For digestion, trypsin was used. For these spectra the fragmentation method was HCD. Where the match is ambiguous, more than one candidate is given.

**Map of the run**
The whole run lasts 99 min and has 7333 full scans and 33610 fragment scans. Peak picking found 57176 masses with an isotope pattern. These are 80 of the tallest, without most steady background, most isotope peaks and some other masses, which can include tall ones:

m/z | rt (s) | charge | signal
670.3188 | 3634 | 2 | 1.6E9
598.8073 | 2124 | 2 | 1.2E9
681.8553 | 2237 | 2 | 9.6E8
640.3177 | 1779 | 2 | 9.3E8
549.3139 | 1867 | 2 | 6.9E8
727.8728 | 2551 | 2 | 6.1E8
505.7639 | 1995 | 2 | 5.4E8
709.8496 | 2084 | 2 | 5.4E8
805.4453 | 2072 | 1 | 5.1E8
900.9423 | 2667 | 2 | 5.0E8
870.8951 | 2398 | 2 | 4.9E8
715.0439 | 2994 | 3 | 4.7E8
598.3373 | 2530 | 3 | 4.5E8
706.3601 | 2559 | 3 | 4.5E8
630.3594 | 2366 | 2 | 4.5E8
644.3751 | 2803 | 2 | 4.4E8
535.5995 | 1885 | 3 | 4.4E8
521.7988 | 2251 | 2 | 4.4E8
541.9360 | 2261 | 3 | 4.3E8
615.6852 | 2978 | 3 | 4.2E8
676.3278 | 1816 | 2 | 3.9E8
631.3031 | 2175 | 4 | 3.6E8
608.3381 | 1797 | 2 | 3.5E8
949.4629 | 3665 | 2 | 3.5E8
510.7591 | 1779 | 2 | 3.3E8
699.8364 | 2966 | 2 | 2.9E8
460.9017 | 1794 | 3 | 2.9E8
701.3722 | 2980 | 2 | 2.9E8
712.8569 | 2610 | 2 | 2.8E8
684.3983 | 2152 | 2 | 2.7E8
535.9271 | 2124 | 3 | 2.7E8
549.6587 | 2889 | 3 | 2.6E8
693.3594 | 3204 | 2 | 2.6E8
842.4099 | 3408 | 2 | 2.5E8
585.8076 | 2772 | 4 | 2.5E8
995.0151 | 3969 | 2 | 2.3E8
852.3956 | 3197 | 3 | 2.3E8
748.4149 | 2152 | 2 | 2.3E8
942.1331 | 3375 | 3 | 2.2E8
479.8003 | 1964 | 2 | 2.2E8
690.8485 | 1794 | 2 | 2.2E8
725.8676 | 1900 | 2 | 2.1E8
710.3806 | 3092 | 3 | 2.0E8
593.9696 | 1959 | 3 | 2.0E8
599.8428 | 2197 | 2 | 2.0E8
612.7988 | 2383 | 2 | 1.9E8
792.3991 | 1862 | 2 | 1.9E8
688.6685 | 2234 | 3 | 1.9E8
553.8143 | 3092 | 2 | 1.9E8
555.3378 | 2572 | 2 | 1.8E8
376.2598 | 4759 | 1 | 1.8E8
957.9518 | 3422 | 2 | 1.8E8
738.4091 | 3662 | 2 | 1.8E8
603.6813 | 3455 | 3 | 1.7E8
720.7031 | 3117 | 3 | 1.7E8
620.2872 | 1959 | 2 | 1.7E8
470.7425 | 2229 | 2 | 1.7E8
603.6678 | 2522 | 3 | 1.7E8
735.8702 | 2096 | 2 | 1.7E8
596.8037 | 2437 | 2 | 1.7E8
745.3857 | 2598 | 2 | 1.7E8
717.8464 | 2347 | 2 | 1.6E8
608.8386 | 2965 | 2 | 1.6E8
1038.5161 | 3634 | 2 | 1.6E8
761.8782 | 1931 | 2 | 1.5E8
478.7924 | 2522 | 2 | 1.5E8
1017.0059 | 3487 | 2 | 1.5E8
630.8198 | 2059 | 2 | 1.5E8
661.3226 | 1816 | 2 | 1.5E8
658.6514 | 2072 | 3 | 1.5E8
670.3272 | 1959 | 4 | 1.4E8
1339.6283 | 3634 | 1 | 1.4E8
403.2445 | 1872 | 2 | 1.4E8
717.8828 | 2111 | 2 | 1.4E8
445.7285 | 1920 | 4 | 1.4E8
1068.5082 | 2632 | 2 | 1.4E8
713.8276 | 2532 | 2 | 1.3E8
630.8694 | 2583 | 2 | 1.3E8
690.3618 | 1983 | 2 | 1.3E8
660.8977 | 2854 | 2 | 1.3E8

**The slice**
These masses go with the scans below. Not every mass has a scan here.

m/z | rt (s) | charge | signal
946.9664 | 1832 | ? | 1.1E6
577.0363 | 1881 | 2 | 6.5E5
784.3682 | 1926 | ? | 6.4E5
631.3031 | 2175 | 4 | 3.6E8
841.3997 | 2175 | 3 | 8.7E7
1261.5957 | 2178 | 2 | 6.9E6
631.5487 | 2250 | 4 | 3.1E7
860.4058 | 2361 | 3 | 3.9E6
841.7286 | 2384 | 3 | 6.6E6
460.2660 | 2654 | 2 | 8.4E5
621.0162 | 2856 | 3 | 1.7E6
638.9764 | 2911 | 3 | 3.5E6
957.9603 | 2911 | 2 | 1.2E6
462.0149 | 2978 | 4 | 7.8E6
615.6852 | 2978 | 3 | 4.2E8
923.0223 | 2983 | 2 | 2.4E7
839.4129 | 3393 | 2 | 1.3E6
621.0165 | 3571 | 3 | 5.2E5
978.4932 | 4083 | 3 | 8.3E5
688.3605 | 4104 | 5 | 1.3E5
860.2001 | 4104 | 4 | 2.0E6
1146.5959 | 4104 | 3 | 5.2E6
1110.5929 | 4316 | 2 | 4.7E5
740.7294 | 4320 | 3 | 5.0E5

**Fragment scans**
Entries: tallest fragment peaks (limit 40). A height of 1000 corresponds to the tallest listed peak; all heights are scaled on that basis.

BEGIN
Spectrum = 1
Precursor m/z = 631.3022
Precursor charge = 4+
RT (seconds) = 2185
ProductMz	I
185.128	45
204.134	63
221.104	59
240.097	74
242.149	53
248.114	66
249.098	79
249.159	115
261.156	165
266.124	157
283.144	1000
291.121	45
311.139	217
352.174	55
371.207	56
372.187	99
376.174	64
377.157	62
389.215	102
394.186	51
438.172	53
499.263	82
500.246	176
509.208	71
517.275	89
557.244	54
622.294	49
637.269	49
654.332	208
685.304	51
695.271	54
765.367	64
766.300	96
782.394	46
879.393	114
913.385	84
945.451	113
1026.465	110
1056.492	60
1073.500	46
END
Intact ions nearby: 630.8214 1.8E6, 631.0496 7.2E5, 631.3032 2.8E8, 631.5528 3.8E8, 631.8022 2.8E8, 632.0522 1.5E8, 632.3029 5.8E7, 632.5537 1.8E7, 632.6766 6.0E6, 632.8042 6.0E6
What each peak is: 204.134 (y_2+ +GK); 261.156 (y_3+ +G); 389.215 (y_4+ +Q); 517.275 (y_5+ +Q); 654.332 (y_6+ +H); 782.394 (y_7+ +Q); 945.451 (y_8+ +Y); 311.139 (b_2+ +FY); 372.187 (y_4-NH3+); 500.246 (y_5-NH3+); 765.367 (y_7-NH3+); 1056.492 (y_9-NH3+); 283.144 (a_2+); 185.128 (internal LA); 242.149 (internal LQ); 266.124 (internal QH); 394.186 (internal QHQ); 438.172 (internal GNHE); 509.208 (internal NHEQ); 557.244 (internal QYQH)
Candidates:
  FYLAGNHEQEFLQYQHQQGGK (probable)

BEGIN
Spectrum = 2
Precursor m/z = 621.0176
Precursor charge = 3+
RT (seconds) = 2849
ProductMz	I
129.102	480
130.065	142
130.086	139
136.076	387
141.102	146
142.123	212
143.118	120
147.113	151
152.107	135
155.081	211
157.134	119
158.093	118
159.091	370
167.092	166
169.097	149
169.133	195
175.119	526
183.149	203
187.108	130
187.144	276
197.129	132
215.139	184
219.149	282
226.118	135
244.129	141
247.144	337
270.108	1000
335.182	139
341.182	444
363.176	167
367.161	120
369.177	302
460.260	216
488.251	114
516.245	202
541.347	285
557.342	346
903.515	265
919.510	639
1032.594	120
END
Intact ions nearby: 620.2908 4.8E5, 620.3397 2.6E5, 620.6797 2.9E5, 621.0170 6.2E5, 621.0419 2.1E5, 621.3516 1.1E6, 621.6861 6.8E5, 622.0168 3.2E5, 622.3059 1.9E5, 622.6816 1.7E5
What each peak is: 175.119 (y_1+ +R); 541.347 (y_5+); 919.510 (y_9+); 460.260 (y_9++); 1032.594 (y_10+ +I); 215.139 (b_2+ +LT); 158.093 (y_1-NH3+); 197.129 (b_2-H2O+); 187.144 (a_2+); 226.118 (internal PAG); 270.108 (internal PGD); 369.177 (internal PGDV); 516.245 (internal PGDVF)
Candidates:
  LTPGDVFVIPAGH[Oxidation]PVAVR (outside chance)
  LTPGDVFVIPAGHP[Oxidation]VAVR (outside chance)
  LTPGDVFVIP[Oxidation]AGHPVAVR (outside chance)
The doubt is over which residue is modified.

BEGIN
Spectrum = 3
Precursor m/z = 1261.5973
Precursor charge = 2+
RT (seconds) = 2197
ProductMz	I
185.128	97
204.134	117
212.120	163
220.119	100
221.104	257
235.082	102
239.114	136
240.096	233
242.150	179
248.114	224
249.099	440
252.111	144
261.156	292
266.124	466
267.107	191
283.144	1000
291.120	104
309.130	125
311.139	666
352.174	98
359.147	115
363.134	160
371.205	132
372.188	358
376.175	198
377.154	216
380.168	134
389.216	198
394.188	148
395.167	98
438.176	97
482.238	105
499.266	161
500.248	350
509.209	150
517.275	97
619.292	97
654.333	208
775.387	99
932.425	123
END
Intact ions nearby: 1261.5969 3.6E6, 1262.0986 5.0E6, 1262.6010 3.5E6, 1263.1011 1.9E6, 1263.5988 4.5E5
The same neutral mass as scan 1, at another charge and at about the same time. Shared peaks include scan 1's b_2+, y_2+, y_3+, y_4+, y_5+ and y_6+.
What each peak is: 204.134 (y_2+ +GK); 261.156 (y_3+ +G); 389.216 (y_4+ +Q); 517.275 (y_5+ +Q); 654.333 (y_6+ +H); 311.139 (b_2+ +FY); 932.425 (b_8+); 371.205 (y_4-H2O+); 372.188 (y_4-NH3+); 500.248 (y_5-NH3+); 283.144 (a_2+); 185.128 (internal LA); 239.114 (internal HE-CO); 242.150 (internal LQ); 249.099 (internal HE-H2O); 252.111 (internal NH); 266.124 (internal QH); 267.107 (internal HE); 309.130 (internal GNH); 380.168 (internal AGNH); 395.167 (internal HEQ); 438.176 (internal GNHE); 509.209 (internal NHEQ)
Candidates:
  FYLAGNHEQEFLQYQHQQGGK (probable)

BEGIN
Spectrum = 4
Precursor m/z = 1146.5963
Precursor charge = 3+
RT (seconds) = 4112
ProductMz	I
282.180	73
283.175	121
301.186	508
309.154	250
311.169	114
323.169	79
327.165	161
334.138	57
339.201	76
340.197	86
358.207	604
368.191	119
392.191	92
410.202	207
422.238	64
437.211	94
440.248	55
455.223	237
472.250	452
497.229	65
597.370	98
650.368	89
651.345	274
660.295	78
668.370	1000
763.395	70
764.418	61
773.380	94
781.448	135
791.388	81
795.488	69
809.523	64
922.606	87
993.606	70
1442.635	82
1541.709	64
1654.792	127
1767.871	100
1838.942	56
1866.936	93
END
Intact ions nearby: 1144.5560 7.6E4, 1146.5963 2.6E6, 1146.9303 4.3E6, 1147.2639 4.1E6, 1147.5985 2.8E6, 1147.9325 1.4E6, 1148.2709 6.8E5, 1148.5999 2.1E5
What each peak is: 301.186 (y_3+ +PGK); 358.207 (y_4+ +G); 472.250 (y_5+ +N); 668.370 (y_7+ +PV); 781.448 (y_8+ +I); 993.606 (y_10+ +LV); 795.488 (y_15++); 282.180 (b_3+ +LPA); 339.201 (b_4+ +G); 440.248 (b_5+ +T); 791.388 (b_8+ +TSY); 283.175 (y_3-H2O+); 340.197 (y_4-H2O+); 455.223 (y_5-NH3+); 651.345 (y_7-NH3+); 422.238 (b_5-H2O+); 773.380 (b_8-H2O+); 763.395 (a_8+); 311.169 (internal PVN); 327.165 (internal PAGT); 368.191 (internal PVNG)
Candidates:
  LPAGTTSYLVNQDDEEDLRLVDLVIPVNGPGK (probable)

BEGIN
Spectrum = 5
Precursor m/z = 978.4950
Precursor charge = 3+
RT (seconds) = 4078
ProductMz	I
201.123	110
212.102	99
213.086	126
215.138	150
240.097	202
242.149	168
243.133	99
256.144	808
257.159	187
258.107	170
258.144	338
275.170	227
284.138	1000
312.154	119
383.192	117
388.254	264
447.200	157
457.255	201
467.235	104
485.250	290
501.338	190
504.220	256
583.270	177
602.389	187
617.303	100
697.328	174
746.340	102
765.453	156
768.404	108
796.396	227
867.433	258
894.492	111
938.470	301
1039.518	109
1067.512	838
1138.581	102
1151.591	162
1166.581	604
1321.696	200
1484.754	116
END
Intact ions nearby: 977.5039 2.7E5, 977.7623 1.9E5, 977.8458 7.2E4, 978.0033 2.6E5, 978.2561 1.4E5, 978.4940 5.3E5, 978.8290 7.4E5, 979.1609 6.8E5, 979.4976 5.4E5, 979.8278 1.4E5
What each peak is: 275.170 (y_2+ +QK); 388.254 (y_3+ +L); 501.338 (y_4+ +L); 602.389 (y_5+ +T); 765.453 (y_6+ +Y); 894.492 (y_7+ +E); 1151.591 (y_9+ +EQ); 1321.696 (y_11+ +GI); 1484.754 (y_12+ +Y); 485.250 (b_4+); 697.328 (b_6+ +PD); 796.396 (b_7+ +V); 867.433 (b_8+ +A); 938.470 (b_9+ +A); 1067.512 (b_10+ +E); 1166.581 (b_11+ +V); 257.159 (y_2-H2O+); 258.144 (y_2-NH3+); 467.235 (b_4-H2O+); 457.255 (a_4+); 768.404 (a_7+); 1039.518 (a_10+); 1138.581 (a_11+); 213.086 (internal PD); 215.138 (internal TL); 240.097 (internal EQ-H2O); 242.149 (internal LQ); 243.133 (internal IE); 256.144 (internal PW-CO); 258.107 (internal EQ); 284.138 (internal PW); 312.154 (internal PDV); 383.192 (internal PDVA); 447.200 (internal PWY); 504.220 (internal PWYG); 583.270 (internal PDVAAE); 617.303 (internal PWYGI)
Candidates:
  IFSHPDVAAEVPWYGIEQEYTLLQK (secure)

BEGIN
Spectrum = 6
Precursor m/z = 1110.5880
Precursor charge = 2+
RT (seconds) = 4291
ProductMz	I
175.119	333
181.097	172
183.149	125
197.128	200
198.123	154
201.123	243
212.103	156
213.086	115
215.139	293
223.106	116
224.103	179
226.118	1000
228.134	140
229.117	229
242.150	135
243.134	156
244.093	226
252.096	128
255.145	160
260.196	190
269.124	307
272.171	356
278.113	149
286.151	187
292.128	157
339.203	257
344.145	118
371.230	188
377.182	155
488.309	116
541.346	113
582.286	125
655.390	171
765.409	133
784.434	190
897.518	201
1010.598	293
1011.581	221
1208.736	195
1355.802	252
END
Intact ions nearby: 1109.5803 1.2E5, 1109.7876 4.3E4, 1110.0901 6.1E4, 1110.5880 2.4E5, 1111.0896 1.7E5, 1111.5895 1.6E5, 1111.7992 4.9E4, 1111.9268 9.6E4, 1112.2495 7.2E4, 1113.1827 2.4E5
What each peak is: 175.119 (y_1+ +R); 272.171 (y_2+ +P); 541.346 (y_5+ +GVI); 655.390 (y_6+ +N); 784.434 (y_7+ +E); 897.518 (y_8+ +L); 1010.598 (y_9+ +L); 1208.736 (y_11+ +VV); 1355.802 (y_12+ +F); 201.123 (b_2+ +LS); 255.145 (y_2-NH3+)
Candidates:
  LSYQDEEFVVLLENGVIPR (probable)

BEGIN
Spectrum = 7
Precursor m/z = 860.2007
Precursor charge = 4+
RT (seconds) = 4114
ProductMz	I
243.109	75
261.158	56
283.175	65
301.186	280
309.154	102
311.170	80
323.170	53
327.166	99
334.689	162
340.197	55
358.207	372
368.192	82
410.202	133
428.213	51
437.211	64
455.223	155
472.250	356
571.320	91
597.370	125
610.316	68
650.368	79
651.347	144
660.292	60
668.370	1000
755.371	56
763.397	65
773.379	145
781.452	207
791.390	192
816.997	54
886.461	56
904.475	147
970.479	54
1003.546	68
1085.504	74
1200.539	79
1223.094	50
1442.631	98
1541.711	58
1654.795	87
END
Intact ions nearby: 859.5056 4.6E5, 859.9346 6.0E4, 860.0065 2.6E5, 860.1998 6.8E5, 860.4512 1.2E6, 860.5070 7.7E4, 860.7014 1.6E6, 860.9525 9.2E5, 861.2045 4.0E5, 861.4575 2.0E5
The same neutral mass as scan 4, at another charge and at about the same time. The peaks in common include that scan's b_8+, y_3+, y_4+, y_5+, y_7+ and y_8+.
What each peak is: 301.186 (y_3+ +PGK); 358.207 (y_4+ +G); 472.250 (y_5+ +N); 571.320 (y_6+ +V); 668.370 (y_7+ +P); 334.689 (y_7++); 781.452 (y_8+ +I); 791.390 (b_8+); 904.475 (b_9+ +L); 1003.546 (b_10+ +V); 1223.094 (b_22++); 283.175 (y_3-H2O+); 340.197 (y_4-H2O+); 455.223 (y_5-NH3+); 651.347 (y_7-NH3+); 610.316 (b_7-H2O+); 773.379 (b_8-H2O+); 886.461 (b_9-H2O+); 763.397 (a_8+); 243.109 (internal NQ); 311.170 (internal PVN); 327.166 (internal PAGT); 368.192 (internal PVNG); 428.213 (internal PAGTT)
Candidates:
  LPAGTTSYLVNQDDEEDLRLVDLVIPVNGPGK (probable)

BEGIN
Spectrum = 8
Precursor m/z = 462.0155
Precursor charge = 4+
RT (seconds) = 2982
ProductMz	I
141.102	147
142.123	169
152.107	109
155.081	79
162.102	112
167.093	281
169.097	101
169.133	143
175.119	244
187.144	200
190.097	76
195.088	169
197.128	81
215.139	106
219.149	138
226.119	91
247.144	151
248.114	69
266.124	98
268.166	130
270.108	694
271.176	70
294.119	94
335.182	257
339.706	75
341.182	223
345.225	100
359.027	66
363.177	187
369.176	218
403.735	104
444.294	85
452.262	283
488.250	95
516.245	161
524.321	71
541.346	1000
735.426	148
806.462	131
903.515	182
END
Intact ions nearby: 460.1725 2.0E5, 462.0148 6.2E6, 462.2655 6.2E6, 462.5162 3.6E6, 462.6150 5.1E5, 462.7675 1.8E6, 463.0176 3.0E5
What each peak is: 175.119 (y_1+ +R); 345.225 (y_3+ +AV); 444.294 (y_4+ +V); 541.346 (y_5+ +P); 271.176 (y_5++); 339.706 (y_6++ +H); 735.426 (y_7+ +G); 806.462 (y_8+ +A); 403.735 (y_8++); 903.515 (y_9+ +P); 452.262 (y_9++); 215.139 (b_2+ +LT); 524.321 (y_5-NH3+); 197.128 (b_2-H2O+); 187.144 (a_2+); 141.102 (internal PA-CO); 155.081 (internal PG); 167.093 (internal GH-CO); 169.097 (internal PA); 195.088 (internal GH); 219.149 (internal VF-CO); 226.119 (internal PAG); 247.144 (internal VF); 266.124 (internal AGH); 268.166 (internal PVA); 270.108 (internal PGD); 363.177 (internal PAGH); 369.176 (internal PGDV); 516.245 (internal PGDVF)
Candidates:
  LTPGDVFVIPAGHPVAVR (secure)

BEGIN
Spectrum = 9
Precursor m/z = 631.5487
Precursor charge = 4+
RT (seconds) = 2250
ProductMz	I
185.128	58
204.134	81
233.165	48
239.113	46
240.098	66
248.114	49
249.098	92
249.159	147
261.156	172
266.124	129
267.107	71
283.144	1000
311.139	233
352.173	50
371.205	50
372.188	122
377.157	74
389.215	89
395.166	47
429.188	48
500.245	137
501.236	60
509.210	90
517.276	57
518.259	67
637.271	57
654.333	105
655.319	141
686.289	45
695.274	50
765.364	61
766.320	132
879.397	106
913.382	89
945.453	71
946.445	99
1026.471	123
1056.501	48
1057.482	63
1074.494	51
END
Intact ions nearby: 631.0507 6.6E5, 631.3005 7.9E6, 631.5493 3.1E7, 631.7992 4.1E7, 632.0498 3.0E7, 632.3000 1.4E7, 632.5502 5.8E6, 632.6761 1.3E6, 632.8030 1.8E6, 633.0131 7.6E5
What each peak is: 204.134 (y_2+ +GK); 261.156 (y_3+ +G); 389.215 (y_4+ +Q); 518.259 (y_5+ +Q[Deamidated]); 655.319 (y_6+ +H); 946.445 (y_8+ +YQ); 1074.494 (y_9+ +Q); 311.139 (b_2+ +FY); 371.205 (y_4-H2O+); 372.188 (y_4-NH3+); 501.236 (y_5-NH3+); 1057.482 (y_9-NH3+); 283.144 (a_2+); 185.128 (internal LA); 239.113 (internal HE-CO); 249.098 (internal HE-H2O); 266.124 (internal QH); 267.107 (internal HE); 377.157 (internal HEQ-H2O); 395.166 (internal HEQ); 429.188 (internal YQH); 509.210 (internal NHEQ)
Candidates:
  FYLAGNHEQEFLQYQHQ[Deamidated]QGGK (outside chance)
  FYLAGNHEQEFLQYQ[Deamidated]HQQGGK (outside chance)
  FYLAGNHEQEFLQ[Deamidated]YQHQQGGK (outside chance)
The doubt is over which residue is modified.

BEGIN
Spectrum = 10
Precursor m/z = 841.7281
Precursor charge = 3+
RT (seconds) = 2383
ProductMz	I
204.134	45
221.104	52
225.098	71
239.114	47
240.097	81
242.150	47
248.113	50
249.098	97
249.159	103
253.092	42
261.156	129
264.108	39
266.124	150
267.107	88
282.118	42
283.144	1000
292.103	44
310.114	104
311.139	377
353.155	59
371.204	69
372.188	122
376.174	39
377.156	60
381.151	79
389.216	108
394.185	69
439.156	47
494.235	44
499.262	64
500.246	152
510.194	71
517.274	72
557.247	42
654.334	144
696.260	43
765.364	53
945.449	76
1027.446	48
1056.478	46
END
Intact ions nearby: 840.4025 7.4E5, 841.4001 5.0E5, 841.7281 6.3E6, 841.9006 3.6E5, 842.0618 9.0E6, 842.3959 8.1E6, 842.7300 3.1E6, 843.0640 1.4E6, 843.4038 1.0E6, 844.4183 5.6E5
What each peak is: 204.134 (y_2+ +GK); 261.156 (y_3+ +G); 389.216 (y_4+ +Q); 517.274 (y_5+ +Q); 654.334 (y_6+ +H); 945.449 (y_8+ +YQ); 311.139 (b_2+ +FY); 371.204 (y_4-H2O+); 372.188 (y_4-NH3+); 500.246 (y_5-NH3+); 765.364 (y_7-NH3+); 1056.478 (y_9-NH3+); 283.144 (a_2+); 225.098 (internal N[Deamidated]H-CO); 239.114 (internal HE-CO); 242.150 (internal LQ); 249.098 (internal HE-H2O); 253.092 (internal N[Deamidated]H); 266.124 (internal QH); 267.107 (internal HE); 310.114 (internal GN[Deamidated]H); 381.151 (internal AGN[Deamidated]H); 394.185 (internal QHQ); 439.156 (internal GN[Deamidated]HE); 510.194 (internal N[Deamidated]HEQ); 557.247 (internal QYQH)
Candidates:
  FYLAGN[Deamidated]HEQEFLQYQHQQGGK (uncertain)
  FYLAGNHEQ[Deamidated]EFLQYQHQQGGK (outside chance)
  FYLAGNHEQEFLQ[Deamidated]YQHQQGGK (outside chance)
The doubt is over which residue is modified.

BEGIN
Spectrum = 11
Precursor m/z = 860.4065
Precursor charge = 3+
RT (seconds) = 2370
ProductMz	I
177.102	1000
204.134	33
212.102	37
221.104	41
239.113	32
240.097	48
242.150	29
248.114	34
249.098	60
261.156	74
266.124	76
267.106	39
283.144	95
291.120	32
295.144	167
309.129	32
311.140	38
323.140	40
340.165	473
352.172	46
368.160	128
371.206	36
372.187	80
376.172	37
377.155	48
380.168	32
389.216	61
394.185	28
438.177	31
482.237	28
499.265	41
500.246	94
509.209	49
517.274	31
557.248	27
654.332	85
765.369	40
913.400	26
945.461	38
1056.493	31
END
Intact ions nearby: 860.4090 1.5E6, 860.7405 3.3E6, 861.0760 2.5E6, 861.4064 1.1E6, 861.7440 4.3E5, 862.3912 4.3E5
What each peak is: 204.134 (y_2+ +GK); 261.156 (y_3+ +G); 389.216 (y_4+ +Q); 517.274 (y_5+ +Q); 654.332 (y_6+ +H); 945.461 (y_8+ +YQ); 368.160 (b_2+ +[Carbamidomethyl]-FY); 371.206 (y_4-H2O+); 372.187 (y_4-NH3+); 500.246 (y_5-NH3+); 765.369 (y_7-NH3+); 1056.493 (y_9-NH3+); 177.102 (a_1+); 340.165 (a_2+); 239.113 (internal HE-CO); 242.150 (internal LQ); 249.098 (internal HE-H2O); 266.124 (internal QH); 267.106 (internal HE); 309.129 (internal GNH); 380.168 (internal AGNH); 394.185 (internal QHQ); 438.177 (internal GNHE); 509.209 (internal NHEQ); 557.248 (internal QYQH)
Candidates:
  [Carbamidomethyl]-FYLAGNHEQEFLQYQHQQGGK (outside chance)
  FYLAGNH[Carbamidomethyl]EQEFLQYQHQQGGK (outside chance)
The doubt is over which residue is modified.

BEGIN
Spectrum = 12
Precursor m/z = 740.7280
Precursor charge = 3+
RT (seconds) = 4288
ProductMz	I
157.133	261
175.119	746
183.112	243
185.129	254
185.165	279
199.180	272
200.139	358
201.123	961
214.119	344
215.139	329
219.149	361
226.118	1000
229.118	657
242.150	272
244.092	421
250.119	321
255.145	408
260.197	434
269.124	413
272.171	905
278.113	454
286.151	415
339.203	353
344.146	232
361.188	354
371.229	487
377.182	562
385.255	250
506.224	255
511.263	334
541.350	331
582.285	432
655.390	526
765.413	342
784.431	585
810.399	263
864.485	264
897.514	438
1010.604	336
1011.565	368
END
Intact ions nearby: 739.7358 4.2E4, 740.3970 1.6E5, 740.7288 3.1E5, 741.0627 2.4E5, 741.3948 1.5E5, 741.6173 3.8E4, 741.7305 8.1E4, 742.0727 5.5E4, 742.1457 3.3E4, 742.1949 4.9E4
Same neutral mass as scan 6, in a different charge state and at about the same time. The peaks in common include that scan's b_2+, y_1+, y_2+, y_5+, y_6+, y_7+, y_8+ and y_9+.
What each peak is: 175.119 (y_1+ +R); 272.171 (y_2+ +P); 385.255 (y_3+ +I); 541.350 (y_5+ +GV); 655.390 (y_6+ +N); 784.431 (y_7+ +E); 897.514 (y_8+ +L); 1010.604 (y_9+ +L); 201.123 (b_2+ +LS); 255.145 (y_2-NH3+); 183.112 (b_2-H2O+)
Candidates:
  LSYQDEEFVVLLENGVIPR (probable)

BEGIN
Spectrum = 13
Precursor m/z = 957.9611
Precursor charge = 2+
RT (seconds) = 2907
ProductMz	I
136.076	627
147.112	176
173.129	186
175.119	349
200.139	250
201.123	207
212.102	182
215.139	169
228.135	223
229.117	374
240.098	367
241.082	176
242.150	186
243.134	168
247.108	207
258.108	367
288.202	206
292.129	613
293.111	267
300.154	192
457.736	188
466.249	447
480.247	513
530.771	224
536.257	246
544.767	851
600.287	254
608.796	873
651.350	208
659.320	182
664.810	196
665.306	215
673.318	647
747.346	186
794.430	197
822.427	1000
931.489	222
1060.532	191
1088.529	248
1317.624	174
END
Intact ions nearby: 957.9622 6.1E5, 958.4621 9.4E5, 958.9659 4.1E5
What each peak is: 822.427 (b_7+); 480.247 (b_8++ +H); 1088.529 (b_9+ +E); 544.767 (b_9++); 608.796 (b_10++ +Q); 673.318 (b_11++ +E); 292.129 (y_2-H2O+); 293.111 (y_2-NH3+); 536.257 (b_9-NH3++); 600.287 (b_10-NH3++); 664.810 (b_11-NH3++); 794.430 (a_7+); 1060.532 (a_9+); 240.098 (internal EQ-H2O); 242.150 (internal LQ); 258.108 (internal EQ); 136.076 (immonium Y); 665.306 (b_11-NH3++ M+1)
Candidates:
  RFYLAGNHEQEFLQY (probable)

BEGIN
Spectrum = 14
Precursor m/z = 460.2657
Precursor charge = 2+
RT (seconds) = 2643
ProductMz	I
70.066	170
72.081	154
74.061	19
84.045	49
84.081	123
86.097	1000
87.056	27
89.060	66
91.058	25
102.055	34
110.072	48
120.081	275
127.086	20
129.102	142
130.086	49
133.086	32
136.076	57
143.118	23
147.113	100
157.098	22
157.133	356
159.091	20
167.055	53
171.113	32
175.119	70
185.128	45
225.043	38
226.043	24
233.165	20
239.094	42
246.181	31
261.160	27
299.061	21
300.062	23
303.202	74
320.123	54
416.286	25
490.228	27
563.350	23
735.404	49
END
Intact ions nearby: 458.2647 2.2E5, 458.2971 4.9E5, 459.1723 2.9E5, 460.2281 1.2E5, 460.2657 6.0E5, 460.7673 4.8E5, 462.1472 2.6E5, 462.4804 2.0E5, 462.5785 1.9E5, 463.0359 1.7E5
What each peak is: 147.113 (y_1+ +K); 246.181 (y_2+ +V); 303.202 (y_3+ +G); 416.286 (y_4+ +L); 563.350 (y_5+ +F); 735.404 (y_7+ +GD); 185.128 (b_2+ +AL); 129.102 (y_1-H2O+); 130.086 (y_1-NH3+); 157.133 (a_2+); 143.118 (internal LG-CO); 157.098 (internal GV); 171.113 (internal LG); 233.165 (internal FL-CO); 261.160 (internal FL); 320.123 (internal GDF); 72.081 (immonium V); 84.081 (immonium K-NH3); 86.097 (immonium L/I); 120.081 (immonium F)
Candidates:
  ALGDFLGVK (secure)

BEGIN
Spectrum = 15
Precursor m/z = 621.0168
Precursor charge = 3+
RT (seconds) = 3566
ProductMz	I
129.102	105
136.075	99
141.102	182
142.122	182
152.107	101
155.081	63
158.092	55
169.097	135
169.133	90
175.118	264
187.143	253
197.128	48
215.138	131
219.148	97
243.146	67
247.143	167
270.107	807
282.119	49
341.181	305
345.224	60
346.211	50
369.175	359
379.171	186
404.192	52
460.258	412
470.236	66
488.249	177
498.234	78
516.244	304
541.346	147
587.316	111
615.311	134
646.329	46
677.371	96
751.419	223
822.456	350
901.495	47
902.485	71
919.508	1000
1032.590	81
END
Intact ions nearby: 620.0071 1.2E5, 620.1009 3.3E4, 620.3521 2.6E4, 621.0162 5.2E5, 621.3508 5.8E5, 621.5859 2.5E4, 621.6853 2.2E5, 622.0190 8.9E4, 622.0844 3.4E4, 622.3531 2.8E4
What each peak is: 175.118 (y_1+ +R); 345.224 (y_3+ +AV); 541.346 (y_5+ +PV); 751.419 (y_7+ +GH[Oxidation]); 822.456 (y_8+ +A); 919.508 (y_9+ +P); 460.258 (y_9++); 1032.590 (y_10+ +I); 215.138 (b_2+ +LT); 158.092 (y_1-NH3+); 677.371 (y_6-NH3+); 902.485 (y_9-NH3+); 197.128 (b_2-H2O+); 187.143 (a_2+); 141.102 (internal PA-CO); 155.081 (internal PG); 169.097 (internal PA); 219.148 (internal VF-CO); 247.143 (internal VF); 270.107 (internal PGD); 282.119 (internal AGH[Oxidation]); 346.211 (internal VFV); 369.175 (internal PGDV); 379.171 (internal PAGH[Oxidation]); 516.244 (internal PGDVF); 615.311 (internal PGDVFV)
Candidates:
  LTPGDVFVIPAGH[Oxidation]PVAVR (uncertain)

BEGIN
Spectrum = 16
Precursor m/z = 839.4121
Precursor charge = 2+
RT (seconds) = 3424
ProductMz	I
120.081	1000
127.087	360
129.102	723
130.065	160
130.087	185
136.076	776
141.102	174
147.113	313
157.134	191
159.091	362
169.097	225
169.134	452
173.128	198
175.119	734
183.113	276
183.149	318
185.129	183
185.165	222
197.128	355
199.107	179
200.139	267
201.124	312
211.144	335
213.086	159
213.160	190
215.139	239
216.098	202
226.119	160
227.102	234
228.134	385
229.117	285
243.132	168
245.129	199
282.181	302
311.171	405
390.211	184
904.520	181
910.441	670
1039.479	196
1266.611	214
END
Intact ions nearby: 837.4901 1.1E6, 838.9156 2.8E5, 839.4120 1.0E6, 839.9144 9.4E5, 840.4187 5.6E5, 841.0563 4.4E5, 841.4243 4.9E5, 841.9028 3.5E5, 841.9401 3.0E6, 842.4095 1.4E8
What each peak is: 175.119 (y_1+ +R); 390.211 (y_4+ +SAG); 910.441 (y_8+); 1039.479 (y_9+ +E); 1266.611 (y_11+ +NL); 216.098 (b_3+ +GSA); 311.171 (internal PVN); 120.081 (immonium F)
Candidates:
  GSAPVNLEPFFESAGR (favoured)

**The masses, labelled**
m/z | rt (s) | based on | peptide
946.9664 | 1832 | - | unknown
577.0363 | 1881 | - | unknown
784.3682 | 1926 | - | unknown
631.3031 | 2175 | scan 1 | FYLAGNHEQEFLQYQHQQGGK
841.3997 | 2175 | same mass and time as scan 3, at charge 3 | FYLAGNHEQEFLQYQHQQGGK
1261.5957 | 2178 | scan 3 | FYLAGNHEQEFLQYQHQQGGK
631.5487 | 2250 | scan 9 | FYLAGNHEQEFLQYQHQ[Deamidated]QGGK (only a guess)
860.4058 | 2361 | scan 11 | [Carbamidomethyl]-FYLAGNHEQEFLQYQHQQGGK (only a guess)
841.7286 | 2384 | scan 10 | FYLAGN[Deamidated]HEQEFLQYQHQQGGK (only a guess)
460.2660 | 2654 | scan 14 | ALGDFLGVK
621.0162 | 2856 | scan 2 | LTPGDVFVIPAGH[Oxidation]PVAVR (only a guess)
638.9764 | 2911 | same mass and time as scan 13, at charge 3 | RFYLAGNHEQEFLQY
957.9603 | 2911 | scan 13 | RFYLAGNHEQEFLQY
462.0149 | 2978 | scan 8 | LTPGDVFVIPAGHPVAVR
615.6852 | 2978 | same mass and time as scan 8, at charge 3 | LTPGDVFVIPAGHPVAVR
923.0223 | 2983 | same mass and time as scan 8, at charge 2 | LTPGDVFVIPAGHPVAVR
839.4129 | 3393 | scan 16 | GSAPVNLEPFFESAGR (uncertain)
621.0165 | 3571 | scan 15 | LTPGDVFVIPAGH[Oxidation]PVAVR (only a guess)
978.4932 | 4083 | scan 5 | IFSHPDVAAEVPWYGIEQEYTLLQK
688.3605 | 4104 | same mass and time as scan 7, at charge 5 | LPAGTTSYLVNQDDEEDLRLVDLVIPVNGPGK
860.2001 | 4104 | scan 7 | LPAGTTSYLVNQDDEEDLRLVDLVIPVNGPGK
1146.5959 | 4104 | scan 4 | LPAGTTSYLVNQDDEEDLRLVDLVIPVNGPGK
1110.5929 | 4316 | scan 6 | LSYQDEEFVVLLENGVIPR
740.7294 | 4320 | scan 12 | LSYQDEEFVVLLENGVIPR